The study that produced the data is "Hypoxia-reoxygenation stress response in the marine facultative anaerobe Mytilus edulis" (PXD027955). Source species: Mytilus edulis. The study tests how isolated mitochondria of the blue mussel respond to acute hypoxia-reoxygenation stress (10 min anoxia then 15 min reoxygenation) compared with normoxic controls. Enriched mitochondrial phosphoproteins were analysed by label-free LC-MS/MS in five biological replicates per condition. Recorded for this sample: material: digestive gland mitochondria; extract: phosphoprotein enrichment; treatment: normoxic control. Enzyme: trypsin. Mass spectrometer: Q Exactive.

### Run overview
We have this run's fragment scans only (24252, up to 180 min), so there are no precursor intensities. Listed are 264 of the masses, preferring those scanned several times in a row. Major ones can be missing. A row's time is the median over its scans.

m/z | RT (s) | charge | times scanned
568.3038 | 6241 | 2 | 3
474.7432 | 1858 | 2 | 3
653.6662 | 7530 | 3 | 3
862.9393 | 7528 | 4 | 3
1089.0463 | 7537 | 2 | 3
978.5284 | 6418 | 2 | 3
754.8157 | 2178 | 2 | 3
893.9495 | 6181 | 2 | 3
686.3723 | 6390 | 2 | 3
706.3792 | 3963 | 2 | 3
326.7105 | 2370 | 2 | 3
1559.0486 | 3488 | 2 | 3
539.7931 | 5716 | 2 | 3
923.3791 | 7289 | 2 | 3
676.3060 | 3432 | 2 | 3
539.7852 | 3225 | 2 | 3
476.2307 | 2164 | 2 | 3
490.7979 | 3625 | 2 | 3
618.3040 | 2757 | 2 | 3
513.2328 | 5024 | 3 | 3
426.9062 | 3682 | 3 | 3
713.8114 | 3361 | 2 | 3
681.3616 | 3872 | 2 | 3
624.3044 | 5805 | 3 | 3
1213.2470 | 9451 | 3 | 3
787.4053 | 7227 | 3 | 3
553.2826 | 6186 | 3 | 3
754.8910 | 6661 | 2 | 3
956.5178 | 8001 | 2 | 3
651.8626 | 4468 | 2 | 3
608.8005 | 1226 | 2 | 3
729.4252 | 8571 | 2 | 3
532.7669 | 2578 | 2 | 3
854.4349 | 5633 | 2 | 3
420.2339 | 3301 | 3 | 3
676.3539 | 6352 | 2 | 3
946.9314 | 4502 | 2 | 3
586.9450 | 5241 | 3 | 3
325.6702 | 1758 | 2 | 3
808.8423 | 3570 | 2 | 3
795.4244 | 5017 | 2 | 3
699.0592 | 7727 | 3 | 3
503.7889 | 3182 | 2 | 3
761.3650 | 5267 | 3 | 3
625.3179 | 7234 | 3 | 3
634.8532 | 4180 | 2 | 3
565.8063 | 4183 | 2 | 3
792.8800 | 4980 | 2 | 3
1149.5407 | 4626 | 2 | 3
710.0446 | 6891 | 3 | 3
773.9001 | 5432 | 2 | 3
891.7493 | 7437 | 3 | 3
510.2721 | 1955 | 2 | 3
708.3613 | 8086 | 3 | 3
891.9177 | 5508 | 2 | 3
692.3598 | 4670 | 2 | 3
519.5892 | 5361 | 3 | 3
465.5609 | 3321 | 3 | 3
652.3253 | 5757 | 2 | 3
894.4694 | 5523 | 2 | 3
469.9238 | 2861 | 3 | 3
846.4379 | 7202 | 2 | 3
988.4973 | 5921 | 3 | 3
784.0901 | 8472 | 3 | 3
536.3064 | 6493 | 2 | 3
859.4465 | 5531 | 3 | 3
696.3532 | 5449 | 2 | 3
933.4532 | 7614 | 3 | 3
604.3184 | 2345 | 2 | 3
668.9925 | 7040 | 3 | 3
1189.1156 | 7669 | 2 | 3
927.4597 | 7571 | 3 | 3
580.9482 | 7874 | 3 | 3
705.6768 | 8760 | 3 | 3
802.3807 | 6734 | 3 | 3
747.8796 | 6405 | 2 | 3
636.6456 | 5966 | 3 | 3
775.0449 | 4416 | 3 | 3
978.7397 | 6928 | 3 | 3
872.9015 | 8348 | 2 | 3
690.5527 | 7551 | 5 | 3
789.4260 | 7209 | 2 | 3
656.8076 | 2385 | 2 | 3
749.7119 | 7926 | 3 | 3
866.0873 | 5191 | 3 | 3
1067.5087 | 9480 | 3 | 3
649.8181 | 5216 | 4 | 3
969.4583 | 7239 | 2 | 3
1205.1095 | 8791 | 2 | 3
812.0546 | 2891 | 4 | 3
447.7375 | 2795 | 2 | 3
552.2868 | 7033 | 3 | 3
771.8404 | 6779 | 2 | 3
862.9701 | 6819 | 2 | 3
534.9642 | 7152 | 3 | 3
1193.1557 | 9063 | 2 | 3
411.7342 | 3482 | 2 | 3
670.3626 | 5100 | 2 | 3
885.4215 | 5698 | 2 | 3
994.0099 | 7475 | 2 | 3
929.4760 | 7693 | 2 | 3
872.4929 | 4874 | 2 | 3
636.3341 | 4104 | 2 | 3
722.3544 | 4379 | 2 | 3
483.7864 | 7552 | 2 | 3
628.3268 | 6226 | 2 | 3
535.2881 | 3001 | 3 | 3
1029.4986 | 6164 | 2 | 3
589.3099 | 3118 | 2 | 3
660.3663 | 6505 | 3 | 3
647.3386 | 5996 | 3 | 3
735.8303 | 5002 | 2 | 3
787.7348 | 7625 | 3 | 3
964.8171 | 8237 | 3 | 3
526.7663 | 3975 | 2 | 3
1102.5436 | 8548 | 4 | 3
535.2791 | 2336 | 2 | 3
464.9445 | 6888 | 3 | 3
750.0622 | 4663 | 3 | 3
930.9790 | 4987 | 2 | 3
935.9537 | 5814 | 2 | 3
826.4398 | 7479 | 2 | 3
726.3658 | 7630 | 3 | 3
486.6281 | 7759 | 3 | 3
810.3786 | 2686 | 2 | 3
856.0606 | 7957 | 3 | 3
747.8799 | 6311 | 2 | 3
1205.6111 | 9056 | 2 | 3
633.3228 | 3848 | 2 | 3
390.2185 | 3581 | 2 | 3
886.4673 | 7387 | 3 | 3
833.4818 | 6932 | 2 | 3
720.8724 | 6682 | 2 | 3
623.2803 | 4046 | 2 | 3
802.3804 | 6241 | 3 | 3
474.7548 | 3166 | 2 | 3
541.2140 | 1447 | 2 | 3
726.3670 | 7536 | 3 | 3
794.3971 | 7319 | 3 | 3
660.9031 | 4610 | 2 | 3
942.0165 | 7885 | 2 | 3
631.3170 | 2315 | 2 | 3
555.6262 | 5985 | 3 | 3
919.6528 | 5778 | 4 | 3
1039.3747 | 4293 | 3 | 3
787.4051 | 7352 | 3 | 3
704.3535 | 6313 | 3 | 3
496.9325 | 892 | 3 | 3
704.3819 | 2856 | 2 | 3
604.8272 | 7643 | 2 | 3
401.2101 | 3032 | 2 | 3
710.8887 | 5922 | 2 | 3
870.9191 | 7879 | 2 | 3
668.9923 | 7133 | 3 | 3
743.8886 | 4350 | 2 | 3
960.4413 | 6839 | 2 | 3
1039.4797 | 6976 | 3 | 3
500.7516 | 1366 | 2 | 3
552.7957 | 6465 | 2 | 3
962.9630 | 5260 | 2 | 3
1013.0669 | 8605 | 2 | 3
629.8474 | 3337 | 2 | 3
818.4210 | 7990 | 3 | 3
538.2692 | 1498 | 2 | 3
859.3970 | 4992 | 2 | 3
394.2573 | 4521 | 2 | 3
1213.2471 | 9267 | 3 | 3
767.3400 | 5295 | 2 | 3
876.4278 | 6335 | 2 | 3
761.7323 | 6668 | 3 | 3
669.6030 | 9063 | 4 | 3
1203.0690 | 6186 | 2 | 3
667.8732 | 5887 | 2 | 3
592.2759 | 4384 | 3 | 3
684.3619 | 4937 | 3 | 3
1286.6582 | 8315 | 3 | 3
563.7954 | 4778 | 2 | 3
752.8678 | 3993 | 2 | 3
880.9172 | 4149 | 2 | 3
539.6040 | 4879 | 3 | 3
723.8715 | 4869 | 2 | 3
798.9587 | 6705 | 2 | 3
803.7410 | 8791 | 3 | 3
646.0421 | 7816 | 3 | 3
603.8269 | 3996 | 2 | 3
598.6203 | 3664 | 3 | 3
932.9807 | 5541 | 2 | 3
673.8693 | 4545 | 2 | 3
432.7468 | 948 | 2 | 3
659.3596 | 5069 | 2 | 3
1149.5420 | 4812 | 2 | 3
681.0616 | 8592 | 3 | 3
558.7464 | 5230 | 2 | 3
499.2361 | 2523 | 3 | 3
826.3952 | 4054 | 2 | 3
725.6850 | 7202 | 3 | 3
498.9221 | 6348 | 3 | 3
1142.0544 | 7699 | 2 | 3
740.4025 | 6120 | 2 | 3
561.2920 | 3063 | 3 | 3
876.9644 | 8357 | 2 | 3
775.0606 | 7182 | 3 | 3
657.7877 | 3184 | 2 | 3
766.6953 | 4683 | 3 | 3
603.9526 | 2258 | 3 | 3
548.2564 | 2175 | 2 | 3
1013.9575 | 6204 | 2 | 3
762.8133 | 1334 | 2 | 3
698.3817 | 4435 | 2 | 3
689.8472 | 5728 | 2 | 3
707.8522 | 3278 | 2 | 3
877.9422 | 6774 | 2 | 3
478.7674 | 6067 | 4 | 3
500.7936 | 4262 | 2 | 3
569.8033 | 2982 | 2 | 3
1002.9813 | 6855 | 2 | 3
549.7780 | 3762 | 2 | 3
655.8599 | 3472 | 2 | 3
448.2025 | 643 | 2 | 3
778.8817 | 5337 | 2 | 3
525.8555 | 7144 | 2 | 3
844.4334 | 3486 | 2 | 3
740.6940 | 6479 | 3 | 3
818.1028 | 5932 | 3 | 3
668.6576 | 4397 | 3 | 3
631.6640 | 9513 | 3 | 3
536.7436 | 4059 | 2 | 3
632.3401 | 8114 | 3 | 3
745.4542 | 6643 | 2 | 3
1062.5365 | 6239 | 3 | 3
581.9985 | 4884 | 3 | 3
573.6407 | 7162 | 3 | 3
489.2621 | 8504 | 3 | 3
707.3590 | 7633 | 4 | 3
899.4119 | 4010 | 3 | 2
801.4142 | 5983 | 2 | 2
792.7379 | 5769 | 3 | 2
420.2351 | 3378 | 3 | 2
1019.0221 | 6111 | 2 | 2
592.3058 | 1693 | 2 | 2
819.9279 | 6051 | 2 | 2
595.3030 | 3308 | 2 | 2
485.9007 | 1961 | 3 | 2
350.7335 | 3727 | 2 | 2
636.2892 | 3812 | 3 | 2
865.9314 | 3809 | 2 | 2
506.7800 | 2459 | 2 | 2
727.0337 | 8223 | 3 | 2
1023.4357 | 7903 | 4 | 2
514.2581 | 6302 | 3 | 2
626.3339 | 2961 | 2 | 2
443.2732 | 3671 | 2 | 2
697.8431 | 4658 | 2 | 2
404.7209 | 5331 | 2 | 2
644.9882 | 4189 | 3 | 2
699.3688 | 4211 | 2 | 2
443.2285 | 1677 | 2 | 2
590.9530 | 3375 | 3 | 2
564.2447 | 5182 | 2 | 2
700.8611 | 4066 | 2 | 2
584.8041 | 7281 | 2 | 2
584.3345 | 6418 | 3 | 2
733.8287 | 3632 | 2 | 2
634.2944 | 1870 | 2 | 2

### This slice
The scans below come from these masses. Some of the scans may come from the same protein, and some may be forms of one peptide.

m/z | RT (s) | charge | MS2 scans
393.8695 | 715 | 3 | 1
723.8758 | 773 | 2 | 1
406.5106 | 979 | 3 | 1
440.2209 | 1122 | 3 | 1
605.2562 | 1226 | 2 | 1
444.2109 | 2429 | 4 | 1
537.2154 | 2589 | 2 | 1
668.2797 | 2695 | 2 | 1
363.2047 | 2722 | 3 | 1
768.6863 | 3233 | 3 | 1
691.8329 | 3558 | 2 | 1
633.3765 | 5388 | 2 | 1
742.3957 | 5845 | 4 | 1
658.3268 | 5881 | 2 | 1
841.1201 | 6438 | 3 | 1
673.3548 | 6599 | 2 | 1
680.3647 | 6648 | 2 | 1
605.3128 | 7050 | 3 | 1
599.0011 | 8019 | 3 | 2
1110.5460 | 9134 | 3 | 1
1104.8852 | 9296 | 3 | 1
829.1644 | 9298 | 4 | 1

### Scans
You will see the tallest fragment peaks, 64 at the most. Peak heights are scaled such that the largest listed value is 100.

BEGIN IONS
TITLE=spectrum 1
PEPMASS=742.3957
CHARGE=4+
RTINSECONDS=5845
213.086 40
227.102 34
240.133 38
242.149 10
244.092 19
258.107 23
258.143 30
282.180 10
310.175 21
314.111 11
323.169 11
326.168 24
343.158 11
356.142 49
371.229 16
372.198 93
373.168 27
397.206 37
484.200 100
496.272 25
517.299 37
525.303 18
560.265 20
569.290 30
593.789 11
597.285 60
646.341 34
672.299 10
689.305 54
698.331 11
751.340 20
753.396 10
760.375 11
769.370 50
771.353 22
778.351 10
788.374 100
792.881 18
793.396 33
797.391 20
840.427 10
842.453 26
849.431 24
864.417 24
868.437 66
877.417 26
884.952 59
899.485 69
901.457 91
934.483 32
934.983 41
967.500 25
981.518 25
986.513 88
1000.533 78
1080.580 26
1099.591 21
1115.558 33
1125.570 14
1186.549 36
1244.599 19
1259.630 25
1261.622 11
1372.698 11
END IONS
Explained peaks: 517.299 = y4, 646.341 = y5, 372.198 = y6^2, 842.453 = y7, 899.485 = y8, 986.513 = y9, 1099.591 = y10, 560.265 = b5, 689.305 = b6, 788.374 = b7, 901.457 = b8, 1000.533 = b9, 1115.558 = b10, 1244.599 = b11, 1372.698 = b12, 792.881 = b14^2, 849.431 = b15^2, 884.952 = b16^2, 934.483 = b17^2, 371.229 = y3-NH3, 771.353 = b7-NH3, 840.427 = b15-H2O^2, 213.086 = int PD, 227.102 = int PE, 240.133 = int EK-H2O, 242.149 = int QI, 244.092 = int NE, 258.107 = int EQ, 258.143 = int EK, 326.168 = int PDL, 343.158 = int NEV, 356.142 = int PEE, 373.168 = int DEK, 397.206 = int PDLA, 484.200 = int PEEQ, 496.272 = int PDLAV, 597.285 = int PEEQI, 934.983 = b17^2+i
Matches:
* TSEKNEVIVDEKPDLAVLSGVPEEQIK (99%)
Protein: NADH dehydrogenase [ubiquinone] iron-sulfur protein 4, mitochondrial (MEDL_4373, A0A8S3Q3B8)

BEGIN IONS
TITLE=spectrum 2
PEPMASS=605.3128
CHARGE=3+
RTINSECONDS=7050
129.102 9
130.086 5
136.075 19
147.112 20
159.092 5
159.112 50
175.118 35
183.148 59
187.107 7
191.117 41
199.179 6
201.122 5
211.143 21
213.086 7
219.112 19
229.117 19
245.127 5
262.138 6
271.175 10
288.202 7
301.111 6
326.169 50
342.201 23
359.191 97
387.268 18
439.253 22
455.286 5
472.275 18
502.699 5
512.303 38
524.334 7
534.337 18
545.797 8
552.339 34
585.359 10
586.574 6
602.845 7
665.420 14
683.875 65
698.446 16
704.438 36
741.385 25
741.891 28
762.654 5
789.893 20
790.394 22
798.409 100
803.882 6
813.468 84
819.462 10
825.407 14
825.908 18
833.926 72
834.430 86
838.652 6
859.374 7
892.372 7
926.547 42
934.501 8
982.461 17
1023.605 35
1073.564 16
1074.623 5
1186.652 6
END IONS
Explained peaks: 175.118 = y1, 288.202 = y2, 387.268 = y3, 534.337 = y4, 704.438 = y6, 819.462 = y7, 934.501 = y8, 545.797 = y9^2, 683.875 = y11^2, 741.385 = y12^2, 798.409 = y13^2, 833.926 = y14^2, 219.112 = b2, 271.175 = y2-NH3, 1073.564 = y9-NH3, 1186.652 = y10-NH3, 789.893 = y13-NH3^2, 825.407 = y14-NH3^2, 191.117 = a2, 301.111 = int AND, 136.075 = immonium Y, 741.891 = y12^2+i, 790.394 = y13-NH3^2+i, 825.908 = y14-NH3^2+i, 834.430 = y14^2+i
Matches:
* FANDYLRDDGLFVLR (99%)
Protein: Innexin (inx, A0A8S3PTP2)

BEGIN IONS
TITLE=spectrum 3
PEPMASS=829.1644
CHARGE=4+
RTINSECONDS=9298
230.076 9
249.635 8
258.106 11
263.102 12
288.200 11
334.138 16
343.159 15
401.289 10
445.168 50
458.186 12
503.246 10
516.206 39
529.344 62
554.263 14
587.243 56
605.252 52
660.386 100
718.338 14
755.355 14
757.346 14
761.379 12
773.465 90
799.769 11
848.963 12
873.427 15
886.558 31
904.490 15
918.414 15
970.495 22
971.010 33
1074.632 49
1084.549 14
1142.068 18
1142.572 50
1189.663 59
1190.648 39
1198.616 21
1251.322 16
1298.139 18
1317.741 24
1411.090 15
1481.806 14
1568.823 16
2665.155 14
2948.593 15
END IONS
Explained peaks: 288.200 = y2, 401.289 = y3, 529.344 = y4, 660.386 = y5, 773.465 = y6, 886.558 = y7, 1074.632 = y9, 1189.663 = y10, 1317.741 = y11, 848.963 = y14^2, 970.495 = y16^2, 761.379 = y19^3, 1298.139 = y22^2, 605.252 = b6, 718.338 = b7, 918.414 = b9, 445.168 = b4-H2O, 516.206 = b5-H2O, 587.243 = b6-H2O, 230.076 = int DN, 258.106 = int QE, 263.102 = int FD, 334.138 = int AFD, 343.159 = int LDN, 458.186 = int DNLD
Matches:
* EAFDAAIAELDNLDQESYKDSTLIMQLLR via the M+1 peak (55%)
* EAFDAAIAELDN[Deamidated]LDQESYKDSTLIMQLLR (40%)
Deamidation and a 13C precursor both add about 1 Da.
Protein: YWHAB_Q_Z (MEDL_42393, A0A8S3TGS3)

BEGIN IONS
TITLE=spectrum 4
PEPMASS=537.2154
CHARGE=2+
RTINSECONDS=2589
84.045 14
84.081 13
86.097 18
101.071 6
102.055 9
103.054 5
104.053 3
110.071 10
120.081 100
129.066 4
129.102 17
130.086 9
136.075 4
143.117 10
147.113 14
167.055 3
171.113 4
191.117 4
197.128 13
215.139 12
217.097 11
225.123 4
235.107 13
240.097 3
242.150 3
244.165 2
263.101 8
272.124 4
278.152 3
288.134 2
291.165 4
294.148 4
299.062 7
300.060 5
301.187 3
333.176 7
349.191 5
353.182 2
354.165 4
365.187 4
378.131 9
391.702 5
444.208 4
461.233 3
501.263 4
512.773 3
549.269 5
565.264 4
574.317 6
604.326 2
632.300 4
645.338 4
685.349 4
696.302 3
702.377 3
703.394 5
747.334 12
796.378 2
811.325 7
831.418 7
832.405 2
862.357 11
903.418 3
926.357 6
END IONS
Explained peaks: 147.113 = y1, 278.152 = y2, 349.191 = y3, 549.269 = y5, 696.302 = y6, 811.325 = y7, 926.357 = y8, 263.101 = b2, 378.131 = b3, 129.102 = y1-H2O, 130.086 = y1-NH3, 747.334 = y7-CH4SO, 862.357 = y8-CH4SO, 235.107 = a2, 272.124 = int AEA, 84.045 = immonium E-H2O, 84.081 = immonium K-NH3, 102.055 = immonium E, 104.053 = immonium M, 120.081 = immonium F
Matches:
* FDDM[Oxidation]AEAMK (85%)
* FDDMAEAM[Oxidation]K (15%)
The fragments leave the site open.
Protein: YWHAB_Q_Z (MEDL_42393, A0A8S3TGS3)
Probably mixed in: ELEQLQGEK [z=2] - 333.176 = y3, 461.233 = y4, 574.317 = y5, 702.377 = y6, 831.418 = y7

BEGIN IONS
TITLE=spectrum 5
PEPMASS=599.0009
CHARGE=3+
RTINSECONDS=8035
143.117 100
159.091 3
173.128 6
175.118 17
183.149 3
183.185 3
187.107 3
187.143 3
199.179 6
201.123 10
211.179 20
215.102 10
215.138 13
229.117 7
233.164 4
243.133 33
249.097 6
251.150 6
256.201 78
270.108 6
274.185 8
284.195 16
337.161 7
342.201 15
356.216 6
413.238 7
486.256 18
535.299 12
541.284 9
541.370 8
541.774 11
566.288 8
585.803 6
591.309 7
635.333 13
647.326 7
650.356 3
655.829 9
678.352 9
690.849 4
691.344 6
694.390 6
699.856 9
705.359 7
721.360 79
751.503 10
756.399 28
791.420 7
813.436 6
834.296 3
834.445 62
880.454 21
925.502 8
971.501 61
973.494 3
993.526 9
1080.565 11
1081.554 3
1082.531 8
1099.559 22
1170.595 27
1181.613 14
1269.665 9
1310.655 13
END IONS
Explained peaks: none
Matches: no peptide assigned

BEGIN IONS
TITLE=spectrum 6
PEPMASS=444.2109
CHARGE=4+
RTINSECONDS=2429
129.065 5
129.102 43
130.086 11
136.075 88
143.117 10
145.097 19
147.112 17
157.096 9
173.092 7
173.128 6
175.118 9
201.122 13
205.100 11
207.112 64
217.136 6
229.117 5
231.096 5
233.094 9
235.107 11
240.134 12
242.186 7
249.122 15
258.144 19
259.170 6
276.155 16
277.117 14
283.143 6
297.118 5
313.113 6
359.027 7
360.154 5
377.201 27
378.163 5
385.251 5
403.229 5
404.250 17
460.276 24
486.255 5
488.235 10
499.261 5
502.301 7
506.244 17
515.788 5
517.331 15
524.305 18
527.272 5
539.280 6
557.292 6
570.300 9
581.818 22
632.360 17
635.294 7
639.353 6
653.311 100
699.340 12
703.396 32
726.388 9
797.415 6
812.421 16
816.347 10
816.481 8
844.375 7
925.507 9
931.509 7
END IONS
Explained peaks: none
Matches: no confident match
Some peaks fit a peptide that may have been co-isolated: TATMLLEAHQSK [z=3] - 147.112 = y1, 173.092 = b2, 499.261 = y4, 570.300 = y5, 699.340 = y6, 812.421 = y7, 925.507 = y8

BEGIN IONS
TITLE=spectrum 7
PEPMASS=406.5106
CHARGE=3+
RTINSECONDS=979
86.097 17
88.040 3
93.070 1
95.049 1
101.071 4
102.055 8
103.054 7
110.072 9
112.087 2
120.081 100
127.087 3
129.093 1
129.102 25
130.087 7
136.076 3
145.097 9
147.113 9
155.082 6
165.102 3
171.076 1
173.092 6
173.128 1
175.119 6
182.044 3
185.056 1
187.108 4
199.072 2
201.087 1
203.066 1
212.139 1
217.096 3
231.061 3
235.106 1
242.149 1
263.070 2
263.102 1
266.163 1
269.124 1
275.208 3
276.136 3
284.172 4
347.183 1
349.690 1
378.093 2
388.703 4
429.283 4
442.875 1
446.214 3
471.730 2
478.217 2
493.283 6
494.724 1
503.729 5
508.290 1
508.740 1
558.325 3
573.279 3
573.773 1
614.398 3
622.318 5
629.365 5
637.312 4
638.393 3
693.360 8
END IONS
Against scan 4, this peptide measures about 144.09 Da heavier. Recurring here: that scan's b2 and y1. Moved by the same mass: that scan's y3 to 493.283 (y4 here), y5 to 693.360 (y6 here).
Explained peaks: 147.113 = y1, 275.208 = y2, 493.283 = y4, 622.318 = y5, 693.360 = y6, 347.183 = y6^2, 478.217 = y8^2, 263.102 = b2, 129.102 = y1-H2O, 130.087 = y1-NH3, 429.283 = y4-CH4SO, 558.325 = y5-CH4SO, 629.365 = y6-CH4SO, 446.214 = y8-CH4SO^2, 235.106 = a2, 173.092 = int AE-CO, 201.087 = int AE, 203.066 = int DD-CO, 231.061 = int DD, 263.070 = int DM[Oxidation], 276.136 = int M[Oxidation]K, 88.040 = immonium D, 102.055 = immonium E, 120.081 = immonium F
Matches:
* FDDM[Oxidation]AEAM[Oxidation]KK (95%)
Protein: YWHAB_Q_Z (MEDL_42393, A0A8S3TGS3)

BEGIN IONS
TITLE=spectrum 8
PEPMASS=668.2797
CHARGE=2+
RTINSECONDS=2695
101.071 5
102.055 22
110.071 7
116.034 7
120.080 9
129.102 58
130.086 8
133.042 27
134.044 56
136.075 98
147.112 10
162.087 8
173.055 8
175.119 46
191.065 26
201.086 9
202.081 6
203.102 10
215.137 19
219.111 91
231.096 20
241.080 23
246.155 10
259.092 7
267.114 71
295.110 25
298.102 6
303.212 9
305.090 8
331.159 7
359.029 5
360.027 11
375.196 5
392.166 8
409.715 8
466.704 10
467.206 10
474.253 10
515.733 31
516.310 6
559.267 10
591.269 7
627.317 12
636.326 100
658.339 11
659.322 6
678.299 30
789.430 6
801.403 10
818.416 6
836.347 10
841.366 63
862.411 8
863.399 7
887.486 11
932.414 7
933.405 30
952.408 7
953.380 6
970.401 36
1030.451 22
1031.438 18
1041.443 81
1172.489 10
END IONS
Explained peaks: 175.119 = y1, 246.155 = y2, 375.196 = y3, 591.269 = y5, 678.299 = y6, 841.366 = y7, 970.401 = y8, 1041.443 = y9, 1172.489 = y10, 295.110 = b2, 952.408 = y8-H2O, 953.380 = y8-NH3, 267.114 = a2, 102.055 = immonium E, 136.075 = immonium Y
Matches:
* YMAEYSSEEAR (99%)
Protein: YWHAB_Q_Z (MEDL_42393, A0A8S3TGS3)

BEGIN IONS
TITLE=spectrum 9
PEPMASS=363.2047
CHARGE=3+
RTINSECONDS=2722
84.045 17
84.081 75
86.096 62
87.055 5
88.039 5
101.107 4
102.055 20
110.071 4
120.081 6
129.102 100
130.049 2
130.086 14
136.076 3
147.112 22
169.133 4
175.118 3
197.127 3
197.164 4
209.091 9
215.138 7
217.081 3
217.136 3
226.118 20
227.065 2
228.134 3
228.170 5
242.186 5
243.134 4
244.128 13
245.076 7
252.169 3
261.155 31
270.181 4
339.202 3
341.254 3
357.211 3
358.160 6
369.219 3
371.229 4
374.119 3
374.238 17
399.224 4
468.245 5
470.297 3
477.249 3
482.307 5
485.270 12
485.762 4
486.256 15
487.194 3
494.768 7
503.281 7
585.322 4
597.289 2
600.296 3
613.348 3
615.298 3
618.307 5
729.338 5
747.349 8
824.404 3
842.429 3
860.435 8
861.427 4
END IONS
Explained peaks: 147.112 = y1, 261.155 = y2, 374.238 = y3, 503.281 = y4, 618.307 = y5, 747.349 = y6, 860.435 = y7, 494.768 = y8^2, 228.170 = b2, 341.254 = b3, 470.297 = b4, 585.322 = b5, 129.102 = y1-H2O, 130.086 = y1-NH3, 244.128 = y2-NH3, 357.211 = y3-NH3, 485.270 = y4-H2O, 486.256 = y4-NH3, 600.296 = y5-H2O, 729.338 = y6-H2O, 842.429 = y7-H2O, 485.762 = y8-H2O^2, 358.160 = int LED, 371.229 = int KLE, 374.119 = int EDE, 84.045 = immonium E-H2O, 84.081 = immonium K-NH3, 86.096 = immonium L/I, 87.055 = immonium N, 88.039 = immonium D, 101.107 = immonium K, 102.055 = immonium E
Matches:
* VKLEDELNK (99%)
Protein: YWHAB_Q_Z (MEDL_42393, A0A8S3TGS3)

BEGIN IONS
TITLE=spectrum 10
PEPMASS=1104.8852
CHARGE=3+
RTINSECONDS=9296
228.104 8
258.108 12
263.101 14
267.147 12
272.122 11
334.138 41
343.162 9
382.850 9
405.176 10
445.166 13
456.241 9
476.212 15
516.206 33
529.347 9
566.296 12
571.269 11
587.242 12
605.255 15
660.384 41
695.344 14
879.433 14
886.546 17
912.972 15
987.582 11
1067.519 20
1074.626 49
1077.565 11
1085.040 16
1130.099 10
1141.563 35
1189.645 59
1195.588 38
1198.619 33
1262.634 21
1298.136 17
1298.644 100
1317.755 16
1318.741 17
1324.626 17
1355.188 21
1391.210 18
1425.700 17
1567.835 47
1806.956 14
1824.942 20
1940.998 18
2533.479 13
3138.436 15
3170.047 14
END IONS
Explained peaks: 529.347 = y4, 660.384 = y5, 886.546 = y7, 987.582 = y8, 1074.626 = y9, 1189.645 = y10, 1317.755 = y11, 1567.835 = y13, 1824.942 = y15, 912.972 = y15^2, 1141.563 = y19^2, 1262.634 = y21^2, 1298.136 = y22^2, 1425.700 = y25^2, 605.255 = b6, 1806.956 = y15-H2O, 445.166 = b4-H2O, 516.206 = b5-H2O, 587.242 = b6-H2O, 258.108 = int QE, 263.101 = int FD, 334.138 = int AFD, 343.162 = int LDN, 405.176 = int AFDA, 456.241 = int LDNL
Matches:
* EAFDAAIAELDNLDQESYKDSTLIMQLLR (90%)
Protein: YWHAB_Q_Z (MEDL_42393, A0A8S3TGS3)

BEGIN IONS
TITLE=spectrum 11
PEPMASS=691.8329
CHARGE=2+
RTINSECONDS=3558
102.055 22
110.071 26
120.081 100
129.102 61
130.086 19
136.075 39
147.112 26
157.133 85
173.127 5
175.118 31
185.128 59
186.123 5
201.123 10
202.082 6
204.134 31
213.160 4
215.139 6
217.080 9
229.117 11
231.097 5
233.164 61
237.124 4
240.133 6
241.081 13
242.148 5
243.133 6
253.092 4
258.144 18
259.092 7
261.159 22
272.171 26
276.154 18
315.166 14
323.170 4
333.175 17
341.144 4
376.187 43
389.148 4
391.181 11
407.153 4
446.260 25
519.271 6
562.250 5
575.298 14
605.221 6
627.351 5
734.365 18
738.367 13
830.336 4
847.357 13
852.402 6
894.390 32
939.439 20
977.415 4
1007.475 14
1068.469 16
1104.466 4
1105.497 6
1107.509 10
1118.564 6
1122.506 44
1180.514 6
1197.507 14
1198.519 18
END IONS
Explained peaks: 147.112 = y1, 276.154 = y2, 391.181 = y3, 519.271 = y4, 734.365 = y6, 894.390 = y7, 1007.475 = y8, 1122.506 = y9, 261.159 = b2, 376.187 = b3, 1107.509 = b9, 129.102 = y1-H2O, 130.086 = y1-NH3, 258.144 = y2-H2O, 315.166 = y5-H2O^2, 847.357 = b7-NH3, 233.164 = a2, 201.123 = int LD-CO, 229.117 = int LD, 389.148 = int DLC[Carbamidomethyl], 102.055 = immonium E, 120.081 = immonium F
Matches:
* FLDLC[Carbamidomethyl]SQKDEK (99%)
Protein: HSPA4 (MEDL_46822, A0A8S3TWM3)

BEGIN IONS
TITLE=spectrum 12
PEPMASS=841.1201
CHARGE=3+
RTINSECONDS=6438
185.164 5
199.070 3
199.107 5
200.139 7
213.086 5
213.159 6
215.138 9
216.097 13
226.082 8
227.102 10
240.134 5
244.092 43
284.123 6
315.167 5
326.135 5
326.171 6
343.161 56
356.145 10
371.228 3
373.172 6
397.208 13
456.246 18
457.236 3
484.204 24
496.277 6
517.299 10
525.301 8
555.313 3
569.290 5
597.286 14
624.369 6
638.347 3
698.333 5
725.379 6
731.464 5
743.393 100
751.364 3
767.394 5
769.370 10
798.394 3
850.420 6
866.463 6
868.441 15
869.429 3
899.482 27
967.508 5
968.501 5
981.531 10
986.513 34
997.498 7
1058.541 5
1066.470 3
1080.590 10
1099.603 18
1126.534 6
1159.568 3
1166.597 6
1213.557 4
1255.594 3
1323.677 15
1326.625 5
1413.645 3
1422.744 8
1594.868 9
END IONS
Relative to scan 1, the neutral mass is about 445.22 Da lighter. Shared peaks include scan 1's y4, y8, y9 and y10. Moved by the same mass: that scan's b6 to 244.092 (b2 here), b7 to 343.161 (b3 here), b8 to 456.246 (b4 here), b9 to 555.313 (b5 here).
Explained peaks: 517.299 = y4, 743.393 = y6, 899.482 = y8, 986.513 = y9, 1099.603 = y10, 1594.868 = y15, 244.092 = b2, 343.161 = b3, 456.246 = b4, 555.313 = b5, 1323.677 = b12, 1422.744 = b13, 371.228 = y3-NH3, 725.379 = y6-H2O, 968.501 = y9-H2O, 226.082 = b2-H2O, 326.135 = b3-NH3, 1058.541 = b20-H2O^2, 216.097 = a2, 315.167 = a3, 185.164 = int VI-CO, 199.107 = int PE-CO, 213.086 = int PD, 213.159 = int VI, 227.102 = int PE, 326.171 = int PDL, 356.145 = int PEE, 373.172 = int DEK, 397.208 = int PDLA, 484.204 = int PEEQ, 496.277 = int PDLAV, 597.286 = int PEEQI
Matches:
* NEVIVDEKPDLAVLSGVPEEQIK (99%)
Protein: NADH dehydrogenase [ubiquinone] iron-sulfur protein 4, mitochondrial (MEDL_4373, A0A8S3Q3B8)

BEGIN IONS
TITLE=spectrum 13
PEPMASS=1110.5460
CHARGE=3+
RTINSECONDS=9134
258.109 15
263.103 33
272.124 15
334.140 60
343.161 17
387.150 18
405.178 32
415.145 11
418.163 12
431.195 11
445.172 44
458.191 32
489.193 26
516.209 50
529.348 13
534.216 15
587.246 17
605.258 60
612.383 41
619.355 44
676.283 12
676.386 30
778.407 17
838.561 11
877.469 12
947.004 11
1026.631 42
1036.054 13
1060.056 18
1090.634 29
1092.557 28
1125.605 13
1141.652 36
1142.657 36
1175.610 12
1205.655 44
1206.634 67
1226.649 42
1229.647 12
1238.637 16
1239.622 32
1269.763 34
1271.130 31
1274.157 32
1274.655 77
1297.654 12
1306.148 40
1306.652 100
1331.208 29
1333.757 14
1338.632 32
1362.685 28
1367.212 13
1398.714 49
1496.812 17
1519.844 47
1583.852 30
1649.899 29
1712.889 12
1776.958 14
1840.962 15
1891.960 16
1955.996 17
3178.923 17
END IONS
Relative to scan 10, the neutral mass is about 16.98 Da heavier. The peaks in common include scan 10's b6 and y4. Moved by the same mass, divided by the ion's charge: that scan's y21^2 to 1271.130, y22^2 to 1306.652.
Explained peaks: 529.348 = y4, 676.386 = y5, 1090.634 = y9, 1205.655 = y10, 1333.757 = y11, 1496.812 = y12, 1583.852 = y13, 1712.889 = y14, 1840.962 = y15, 1955.996 = y16, 1092.557 = y18^2, 1271.130 = y21^2, 1306.652 = y22^2, 1398.714 = y24^2, 534.216 = b5, 605.258 = b6, 612.383 = y5-CH4SO, 838.561 = y7-CH4SO, 1026.631 = y9-CH4SO, 1269.763 = y11-CH4SO, 1776.958 = y15-CH4SO, 1274.655 = y22-CH4SO^2, 1297.654 = y22-H2O^2, 445.172 = b4-H2O, 516.209 = b5-H2O, 587.246 = b6-H2O, 258.109 = int DAA, 334.140 = int AFD, 405.178 = int AFDA
Matches:
* EAFDAAIAELDN[Deamidated]LDQESYKDSTLIM[Oxidation]QLLR (90%)
Protein: YWHAB_Q_Z (MEDL_42393, A0A8S3TGS3)

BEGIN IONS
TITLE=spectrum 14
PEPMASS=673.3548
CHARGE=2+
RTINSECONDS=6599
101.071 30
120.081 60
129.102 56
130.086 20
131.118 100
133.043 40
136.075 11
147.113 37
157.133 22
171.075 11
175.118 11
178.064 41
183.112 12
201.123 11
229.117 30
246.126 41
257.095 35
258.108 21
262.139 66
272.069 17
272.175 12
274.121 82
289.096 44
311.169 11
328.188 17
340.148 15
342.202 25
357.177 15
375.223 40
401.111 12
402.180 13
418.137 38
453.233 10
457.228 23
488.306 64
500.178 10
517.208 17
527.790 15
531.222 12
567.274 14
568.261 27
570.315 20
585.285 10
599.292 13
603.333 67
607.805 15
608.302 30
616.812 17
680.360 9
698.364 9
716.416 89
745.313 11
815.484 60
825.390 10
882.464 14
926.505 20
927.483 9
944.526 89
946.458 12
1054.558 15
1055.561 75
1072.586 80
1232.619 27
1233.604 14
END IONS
Explained peaks: 147.113 = y1, 262.139 = y2, 375.223 = y3, 488.306 = y4, 603.333 = y5, 716.416 = y6, 815.484 = y7, 944.526 = y8, 1072.586 = y9, 1232.619 = y10, 616.812 = y10^2, 274.121 = b2, 402.180 = b3, 531.222 = b4, 129.102 = y1-H2O, 130.086 = y1-NH3, 1055.561 = y9-NH3, 527.790 = y9-H2O^2, 607.805 = y10-H2O^2, 608.302 = y10-NH3^2, 246.126 = a2, 201.123 = int EV-CO, 229.117 = int EV, 258.108 = int QE, 289.096 = int C[Carbamidomethyl]Q, 328.188 = int VLD, 342.202 = int EVL, 357.177 = int QEV, 418.137 = int C[Carbamidomethyl]QE, 457.228 = int EVLD, 517.208 = int C[Carbamidomethyl]QEV, 101.071 = immonium Q, 133.043 = immonium C(cam)
Matches:
* IC[Carbamidomethyl]QEVLDLLDK (99%)
Protein: YWHAB_Q_Z (MEDL_42393, A0A8S3TGS3)

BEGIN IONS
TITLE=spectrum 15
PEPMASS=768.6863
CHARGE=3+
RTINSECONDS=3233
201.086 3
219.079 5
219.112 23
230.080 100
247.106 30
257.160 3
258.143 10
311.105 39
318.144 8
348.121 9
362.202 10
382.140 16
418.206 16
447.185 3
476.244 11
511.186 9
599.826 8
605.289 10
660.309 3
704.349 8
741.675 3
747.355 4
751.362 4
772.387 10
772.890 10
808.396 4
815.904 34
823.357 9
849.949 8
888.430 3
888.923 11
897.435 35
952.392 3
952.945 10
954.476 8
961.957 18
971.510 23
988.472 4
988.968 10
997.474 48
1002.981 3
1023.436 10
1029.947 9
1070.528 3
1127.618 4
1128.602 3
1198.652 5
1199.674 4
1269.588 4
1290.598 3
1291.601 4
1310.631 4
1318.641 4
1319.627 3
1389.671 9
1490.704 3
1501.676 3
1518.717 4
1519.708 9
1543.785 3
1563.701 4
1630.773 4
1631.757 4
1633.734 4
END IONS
Explained peaks: 362.202 = y3, 476.244 = y4, 605.289 = y5, 704.349 = y6, 971.510 = y9, 1127.618 = y10, 1198.652 = y11, 599.826 = y11^2, 1543.785 = y14, 772.387 = y14^2, 1630.773 = y15, 815.904 = y15^2, 897.435 = y16^2, 961.957 = y17^2, 997.474 = y18^2, 311.105 = b2, 382.140 = b3, 511.186 = b4, 257.160 = y2-H2O, 258.143 = y2-NH3, 954.476 = y9-NH3, 888.430 = y16-H2O^2, 888.923 = y16-NH3^2, 952.945 = y17-H2O^2, 988.472 = y18-H2O^2, 988.968 = y18-NH3^2, 247.106 = b2-CH4SO, 318.144 = b3-CH4SO, 447.185 = b4-CH4SO, 747.355 = p-CH4SO^3, 201.086 = int AE, 219.079 = int M[Oxidation]A, 348.121 = int M[Oxidation]AE, 772.890 = y14^2+i
Matches:
* YM[Oxidation]AEYSSEEARPGIVENSQK (99%)
Protein: YWHAB_Q_Z (MEDL_42393, A0A8S3TGS3)

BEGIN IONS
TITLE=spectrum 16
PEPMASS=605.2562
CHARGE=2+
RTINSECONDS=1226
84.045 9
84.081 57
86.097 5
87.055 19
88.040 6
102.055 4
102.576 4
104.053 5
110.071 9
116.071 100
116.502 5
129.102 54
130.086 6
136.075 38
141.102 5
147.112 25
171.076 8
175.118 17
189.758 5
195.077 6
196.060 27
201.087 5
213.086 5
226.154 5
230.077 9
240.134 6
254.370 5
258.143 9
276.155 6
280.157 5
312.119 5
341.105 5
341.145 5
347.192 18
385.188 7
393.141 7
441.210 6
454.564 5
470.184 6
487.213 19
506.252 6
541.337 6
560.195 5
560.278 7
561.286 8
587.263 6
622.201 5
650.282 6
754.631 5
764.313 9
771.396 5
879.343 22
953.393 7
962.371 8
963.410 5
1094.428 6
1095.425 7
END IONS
Explained peaks: 116.071 = y1, 258.143 = b2, 487.213 = b4, 650.282 = b5, 764.313 = b6, 879.343 = b7, 1094.428 = b9, 213.086 = y2-NH3, 240.134 = b2-H2O, 470.184 = b4-NH3, 962.371 = b8-H2O, 393.141 = int NDY, 84.045 = immonium E-H2O, 84.081 = immonium K-NH3, 87.055 = immonium N, 88.040 = immonium D, 102.055 = immonium E, 136.075 = immonium Y, 1095.425 = b9+i
Matches:
* KENDYNDTNP (99%)
Protein: Innexin (inx, A0A8S3PTP2)

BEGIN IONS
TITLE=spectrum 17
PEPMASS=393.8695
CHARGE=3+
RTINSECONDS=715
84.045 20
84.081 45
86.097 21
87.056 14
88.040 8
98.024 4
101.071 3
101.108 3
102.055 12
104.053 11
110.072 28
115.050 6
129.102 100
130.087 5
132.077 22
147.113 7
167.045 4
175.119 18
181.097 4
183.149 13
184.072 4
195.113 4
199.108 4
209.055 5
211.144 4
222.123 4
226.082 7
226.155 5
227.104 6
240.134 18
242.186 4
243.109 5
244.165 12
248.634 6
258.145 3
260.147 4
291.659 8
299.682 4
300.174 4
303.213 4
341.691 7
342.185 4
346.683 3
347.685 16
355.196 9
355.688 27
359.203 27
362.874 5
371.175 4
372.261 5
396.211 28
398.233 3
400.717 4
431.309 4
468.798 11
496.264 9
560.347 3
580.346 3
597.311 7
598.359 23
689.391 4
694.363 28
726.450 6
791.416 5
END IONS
Explained peaks: 175.119 = y1, 359.203 = y3, 496.264 = y4, 248.634 = y4^2, 597.311 = y5, 694.363 = y6, 347.685 = y6^2, 791.416 = y7, 396.211 = y7^2, 258.145 = b2, 240.134 = b2-H2O, 371.175 = b3-H2O, 102.055 = a1, 84.045 = immonium E-H2O, 84.081 = immonium K-NH3, 101.108 = immonium K, 104.053 = immonium M, 110.072 = immonium H
Matches:
* EKMPPTHPSR (99%)
Protein: YWHAB_Q_Z (MEDL_42393, A0A8S3TGS3)

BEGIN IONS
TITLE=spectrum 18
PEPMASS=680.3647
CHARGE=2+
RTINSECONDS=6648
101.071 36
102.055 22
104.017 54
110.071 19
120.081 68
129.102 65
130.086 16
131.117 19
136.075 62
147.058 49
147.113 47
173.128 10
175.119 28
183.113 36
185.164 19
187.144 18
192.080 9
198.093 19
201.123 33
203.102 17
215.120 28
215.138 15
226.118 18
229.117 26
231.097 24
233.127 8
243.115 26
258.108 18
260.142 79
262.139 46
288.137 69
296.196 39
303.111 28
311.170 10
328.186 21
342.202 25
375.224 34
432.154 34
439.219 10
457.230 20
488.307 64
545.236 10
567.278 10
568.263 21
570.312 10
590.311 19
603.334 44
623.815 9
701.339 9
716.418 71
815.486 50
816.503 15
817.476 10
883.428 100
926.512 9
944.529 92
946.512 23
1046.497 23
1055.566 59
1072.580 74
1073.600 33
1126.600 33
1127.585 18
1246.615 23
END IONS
Against scan 14, this peptide measures about 14.02 Da heavier. Shared peaks include that scan's y2, y3, y4, y5, y6, y7, y8 and y9. Shifted by that mass, divided by the ion's charge: scan 14's b2 to 288.137, b4 to 545.236, y10^2 to 623.815.
Explained peaks: 147.113 = y1, 262.139 = y2, 375.224 = y3, 488.307 = y4, 603.334 = y5, 716.418 = y6, 815.486 = y7, 944.529 = y8, 1072.580 = y9, 623.815 = y10^2, 288.137 = b2, 545.236 = b4, 129.102 = y1-H2O, 130.086 = y1-NH3, 926.512 = y8-H2O, 1055.566 = y9-NH3, 260.142 = a2, 328.186 = int VLD, 342.202 = int EVL, 432.154 = int C[Propionamide]QE, 457.230 = int EVLD, 101.071 = immonium Q, 102.055 = immonium E
Matches:
* IC[Propionamide]QEVLDLLDK (90%)
Protein: YWHAB_Q_Z (MEDL_42393, A0A8S3TGS3)

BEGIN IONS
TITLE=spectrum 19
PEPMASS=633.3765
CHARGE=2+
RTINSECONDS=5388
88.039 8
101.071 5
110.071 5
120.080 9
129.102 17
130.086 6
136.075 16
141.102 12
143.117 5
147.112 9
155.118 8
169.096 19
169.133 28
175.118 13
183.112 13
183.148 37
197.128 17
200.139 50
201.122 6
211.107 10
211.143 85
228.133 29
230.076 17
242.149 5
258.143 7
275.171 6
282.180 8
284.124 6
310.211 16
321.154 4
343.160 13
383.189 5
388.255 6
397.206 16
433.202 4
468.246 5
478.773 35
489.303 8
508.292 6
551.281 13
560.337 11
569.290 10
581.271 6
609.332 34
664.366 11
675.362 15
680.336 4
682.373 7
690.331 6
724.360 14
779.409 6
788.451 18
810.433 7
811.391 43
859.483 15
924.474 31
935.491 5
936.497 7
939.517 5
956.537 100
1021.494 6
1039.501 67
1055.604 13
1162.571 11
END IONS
Explained peaks: 147.112 = y1, 275.171 = y2, 388.255 = y3, 489.303 = y4, 560.337 = y5, 675.362 = y6, 788.451 = y7, 859.483 = y8, 956.537 = y9, 478.773 = y9^2, 1055.604 = y10, 211.143 = b2, 310.211 = b3, 129.102 = y1-H2O, 130.086 = y1-NH3, 258.143 = y2-NH3, 939.517 = y9-NH3, 183.148 = a2, 282.180 = int PAL, 397.206 = int PALD, 468.246 = int PALDA, 569.290 = int PALDAT, 88.039 = immonium D, 101.071 = immonium Q
Matches:
* LPVPALDATLQK (99%)
Protein: NADH dehydrogenase [ubiquinone] iron-sulfur protein 4, mitochondrial (MEDL_4373, A0A8S3Q3B8)

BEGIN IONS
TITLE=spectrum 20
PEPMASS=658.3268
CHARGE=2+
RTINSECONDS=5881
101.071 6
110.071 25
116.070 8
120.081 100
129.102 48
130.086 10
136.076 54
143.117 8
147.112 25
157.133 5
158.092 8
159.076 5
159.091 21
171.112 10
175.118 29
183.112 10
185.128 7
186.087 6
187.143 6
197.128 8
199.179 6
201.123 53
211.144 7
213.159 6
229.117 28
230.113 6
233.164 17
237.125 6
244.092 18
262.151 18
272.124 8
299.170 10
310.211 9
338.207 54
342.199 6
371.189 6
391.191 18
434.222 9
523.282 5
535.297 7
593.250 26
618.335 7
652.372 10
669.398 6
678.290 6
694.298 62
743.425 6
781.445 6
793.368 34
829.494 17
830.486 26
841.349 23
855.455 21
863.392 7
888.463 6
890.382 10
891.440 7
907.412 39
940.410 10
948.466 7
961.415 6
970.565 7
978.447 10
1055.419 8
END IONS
Explained peaks: 175.118 = y1, 262.151 = y2, 391.191 = y3, 593.250 = y5, 694.298 = y6, 793.368 = y7, 907.412 = y8, 978.447 = y9, 338.207 = b3, 523.282 = b5, 158.092 = y1-NH3, 890.382 = y8-NH3, 961.415 = y9-NH3, 197.128 = a2, 310.211 = a3, 299.170 = int LAN, 101.071 = immonium Q
Matches:
* [Gln->pyro-Glu]-QLLANVTSDESR (99%)
Protein: YWHAB_Q_Z (MEDL_42393, A0A8S3TGS3)

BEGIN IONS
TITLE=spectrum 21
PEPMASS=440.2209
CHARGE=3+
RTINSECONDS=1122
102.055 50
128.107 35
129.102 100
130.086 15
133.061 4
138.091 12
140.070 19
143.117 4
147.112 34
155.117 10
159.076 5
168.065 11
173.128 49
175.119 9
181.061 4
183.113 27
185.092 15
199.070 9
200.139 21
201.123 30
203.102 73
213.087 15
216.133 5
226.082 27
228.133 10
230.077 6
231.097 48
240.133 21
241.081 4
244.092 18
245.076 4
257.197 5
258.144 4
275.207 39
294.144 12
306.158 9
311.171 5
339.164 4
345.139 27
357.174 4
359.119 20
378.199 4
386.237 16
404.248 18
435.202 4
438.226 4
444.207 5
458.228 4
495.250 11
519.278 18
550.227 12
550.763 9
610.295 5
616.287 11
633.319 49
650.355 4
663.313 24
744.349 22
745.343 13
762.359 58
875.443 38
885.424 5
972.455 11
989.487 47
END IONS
Explained peaks: 147.112 = y1, 275.207 = y2, 404.248 = y3, 519.278 = y4, 633.319 = y5, 762.359 = y6, 875.443 = y7, 438.226 = y7^2, 989.487 = y8, 495.250 = y8^2, 610.295 = y10^2, 201.123 = b2, 444.207 = b4, 129.102 = y1-H2O, 130.086 = y1-NH3, 257.197 = y2-H2O, 386.237 = y3-H2O, 616.287 = y5-NH3, 744.349 = y6-H2O, 972.455 = y8-NH3, 550.763 = y9-H2O^2, 183.113 = b2-H2O, 173.128 = a2, 200.139 = int NL-CO, 203.102 = int TE-CO, 213.087 = int TE-H2O, 226.082 = int EN-H2O, 228.133 = int NL, 230.077 = int ND, 231.097 = int TE, 240.133 = int EK-H2O, 244.092 = int EN, 245.076 = int DE, 258.144 = int EK, 339.164 = int ENL-H2O, 345.139 = int TEN, 357.174 = int ENL, 359.119 = int END, 102.055 = immonium E
Matches:
* VTENLENDEKK (99%)
Protein: YWHAB_Q_Z (MEDL_42393, A0A8S3TGS3)

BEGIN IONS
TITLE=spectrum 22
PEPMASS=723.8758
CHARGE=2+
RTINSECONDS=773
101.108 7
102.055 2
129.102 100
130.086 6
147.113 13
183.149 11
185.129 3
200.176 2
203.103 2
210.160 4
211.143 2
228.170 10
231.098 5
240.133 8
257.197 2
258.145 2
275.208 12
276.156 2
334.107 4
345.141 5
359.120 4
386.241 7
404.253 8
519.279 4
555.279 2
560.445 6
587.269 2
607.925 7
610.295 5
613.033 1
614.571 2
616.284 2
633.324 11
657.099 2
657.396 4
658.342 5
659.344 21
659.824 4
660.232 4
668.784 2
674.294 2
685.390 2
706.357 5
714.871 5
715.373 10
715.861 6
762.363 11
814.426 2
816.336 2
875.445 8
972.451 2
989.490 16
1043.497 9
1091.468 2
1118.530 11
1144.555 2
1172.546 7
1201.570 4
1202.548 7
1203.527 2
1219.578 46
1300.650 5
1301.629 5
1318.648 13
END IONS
Compared with scan 21, the neutral mass is about 128.10 Da heavier. Shared peaks include scan 21's y2, y3, y4, y5, y6, y7, y8 and y10^2.
Explained peaks: 147.113 = y1, 275.208 = y2, 404.253 = y3, 519.279 = y4, 633.324 = y5, 762.363 = y6, 875.445 = y7, 989.490 = y8, 1118.530 = y9, 1219.578 = y10, 610.295 = y10^2, 1318.648 = y11, 659.824 = y11^2, 228.170 = b2, 685.390 = b6, 814.426 = b7, 1043.497 = b9, 1172.546 = b10, 1300.650 = b11, 129.102 = y1-H2O, 130.086 = y1-NH3, 257.197 = y2-H2O, 386.241 = y3-H2O, 616.284 = y5-NH3, 972.451 = y8-NH3, 1201.570 = y10-H2O, 1202.548 = y10-NH3, 1301.629 = y11-NH3, 210.160 = b2-H2O, 211.143 = b2-NH3, 555.279 = b5-NH3, 101.108 = a1, 200.176 = a2, 657.396 = a6, 1144.555 = a10, 714.871 = p-H2O^2, 715.373 = p-NH3^2, 203.103 = int TE-CO, 231.098 = int TE, 240.133 = int EK-H2O, 258.145 = int EK, 345.141 = int TEN, 359.120 = int END, 102.055 = immonium E
Matches:
* KVTENLENDEKK (99%)
Protein: YWHAB_Q_Z (MEDL_42393, A0A8S3TGS3)

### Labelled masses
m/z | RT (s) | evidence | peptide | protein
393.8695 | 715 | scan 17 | EKMPPTHPSR | YWHAB_Q_Z (A0A8S3TGS3)
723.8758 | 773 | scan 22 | KVTENLENDEKK | YWHAB_Q_Z (A0A8S3TGS3)
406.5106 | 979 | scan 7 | FDDM[Oxidation]AEAM[Oxidation]KK | YWHAB_Q_Z (A0A8S3TGS3)
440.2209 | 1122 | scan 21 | VTENLENDEKK | YWHAB_Q_Z (A0A8S3TGS3)
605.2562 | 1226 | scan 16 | KENDYNDTNP | inx
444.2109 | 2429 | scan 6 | unknown | -
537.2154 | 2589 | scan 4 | FDDM[Oxidation]AEAMK (site uncertain) | YWHAB_Q_Z (A0A8S3TGS3)
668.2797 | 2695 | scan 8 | YMAEYSSEEAR | YWHAB_Q_Z (A0A8S3TGS3)
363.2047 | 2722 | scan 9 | VKLEDELNK | YWHAB_Q_Z (A0A8S3TGS3)
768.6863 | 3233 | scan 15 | YM[Oxidation]AEYSSEEARPGIVENSQK | YWHAB_Q_Z (A0A8S3TGS3)
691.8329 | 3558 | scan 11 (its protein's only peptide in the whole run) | FLDLC[Carbamidomethyl]SQKDEK | HSPA4 (A0A8S3TWM3) (rests on one peptide)
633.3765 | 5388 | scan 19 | LPVPALDATLQK | NADH dehydrogenase [ubiquinone] iron-sulfur protein 4, mitochondrial (A0A8S3Q3B8)
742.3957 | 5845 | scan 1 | TSEKNEVIVDEKPDLAVLSGVPEEQIK | NADH dehydrogenase [ubiquinone] iron-sulfur protein 4, mitochondrial (A0A8S3Q3B8)
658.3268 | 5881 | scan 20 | [Gln->pyro-Glu]-QLLANVTSDESR | YWHAB_Q_Z (A0A8S3TGS3)
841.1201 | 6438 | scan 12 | NEVIVDEKPDLAVLSGVPEEQIK | NADH dehydrogenase [ubiquinone] iron-sulfur protein 4, mitochondrial (A0A8S3Q3B8)
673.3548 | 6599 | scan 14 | IC[Carbamidomethyl]QEVLDLLDK | YWHAB_Q_Z (A0A8S3TGS3)
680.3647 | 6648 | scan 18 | IC[Propionamide]QEVLDLLDK | YWHAB_Q_Z (A0A8S3TGS3)
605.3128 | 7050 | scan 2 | FANDYLRDDGLFVLR | inx
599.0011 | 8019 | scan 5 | unknown | -
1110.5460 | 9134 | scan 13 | EAFDAAIAELDN[Deamidated]LDQESYKDSTLIM[Oxidation]QLLR | YWHAB_Q_Z (A0A8S3TGS3)
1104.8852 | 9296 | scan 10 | EAFDAAIAELDNLDQESYKDSTLIMQLLR | YWHAB_Q_Z (A0A8S3TGS3)
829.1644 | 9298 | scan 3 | EAFDAAIAELDNLDQESYKDSTLIMQLLR via the M+1 peak (uncertain) | YWHAB_Q_Z (A0A8S3TGS3)

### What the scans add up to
- Scans 1, 12 and 19: 3 peptides of NADH dehydrogenase [ubiquinone] iron-sulfur protein 4, mitochondrial (MEDL_4373, A0A8S3Q3B8). These scans cover residues 39-50 and 97-123 of its 198 residues.
- Scans 2 and 16: 2 peptides of Innexin (inx, A0A8S3PTP2). These scans cover residues 348-362 and 392-401 of its 401 residues.
- Scans 3, 4, 7, 8, 9, 10, 13, 14, 15, 17, 18, 20, 21 and 22: 11 peptides of YWHAB_Q_Z (MEDL_42393, A0A8S3TGS3). These scans cover residues 22-42, 92-123, 136-155, 166-175 and 202-230 of its 248 residues.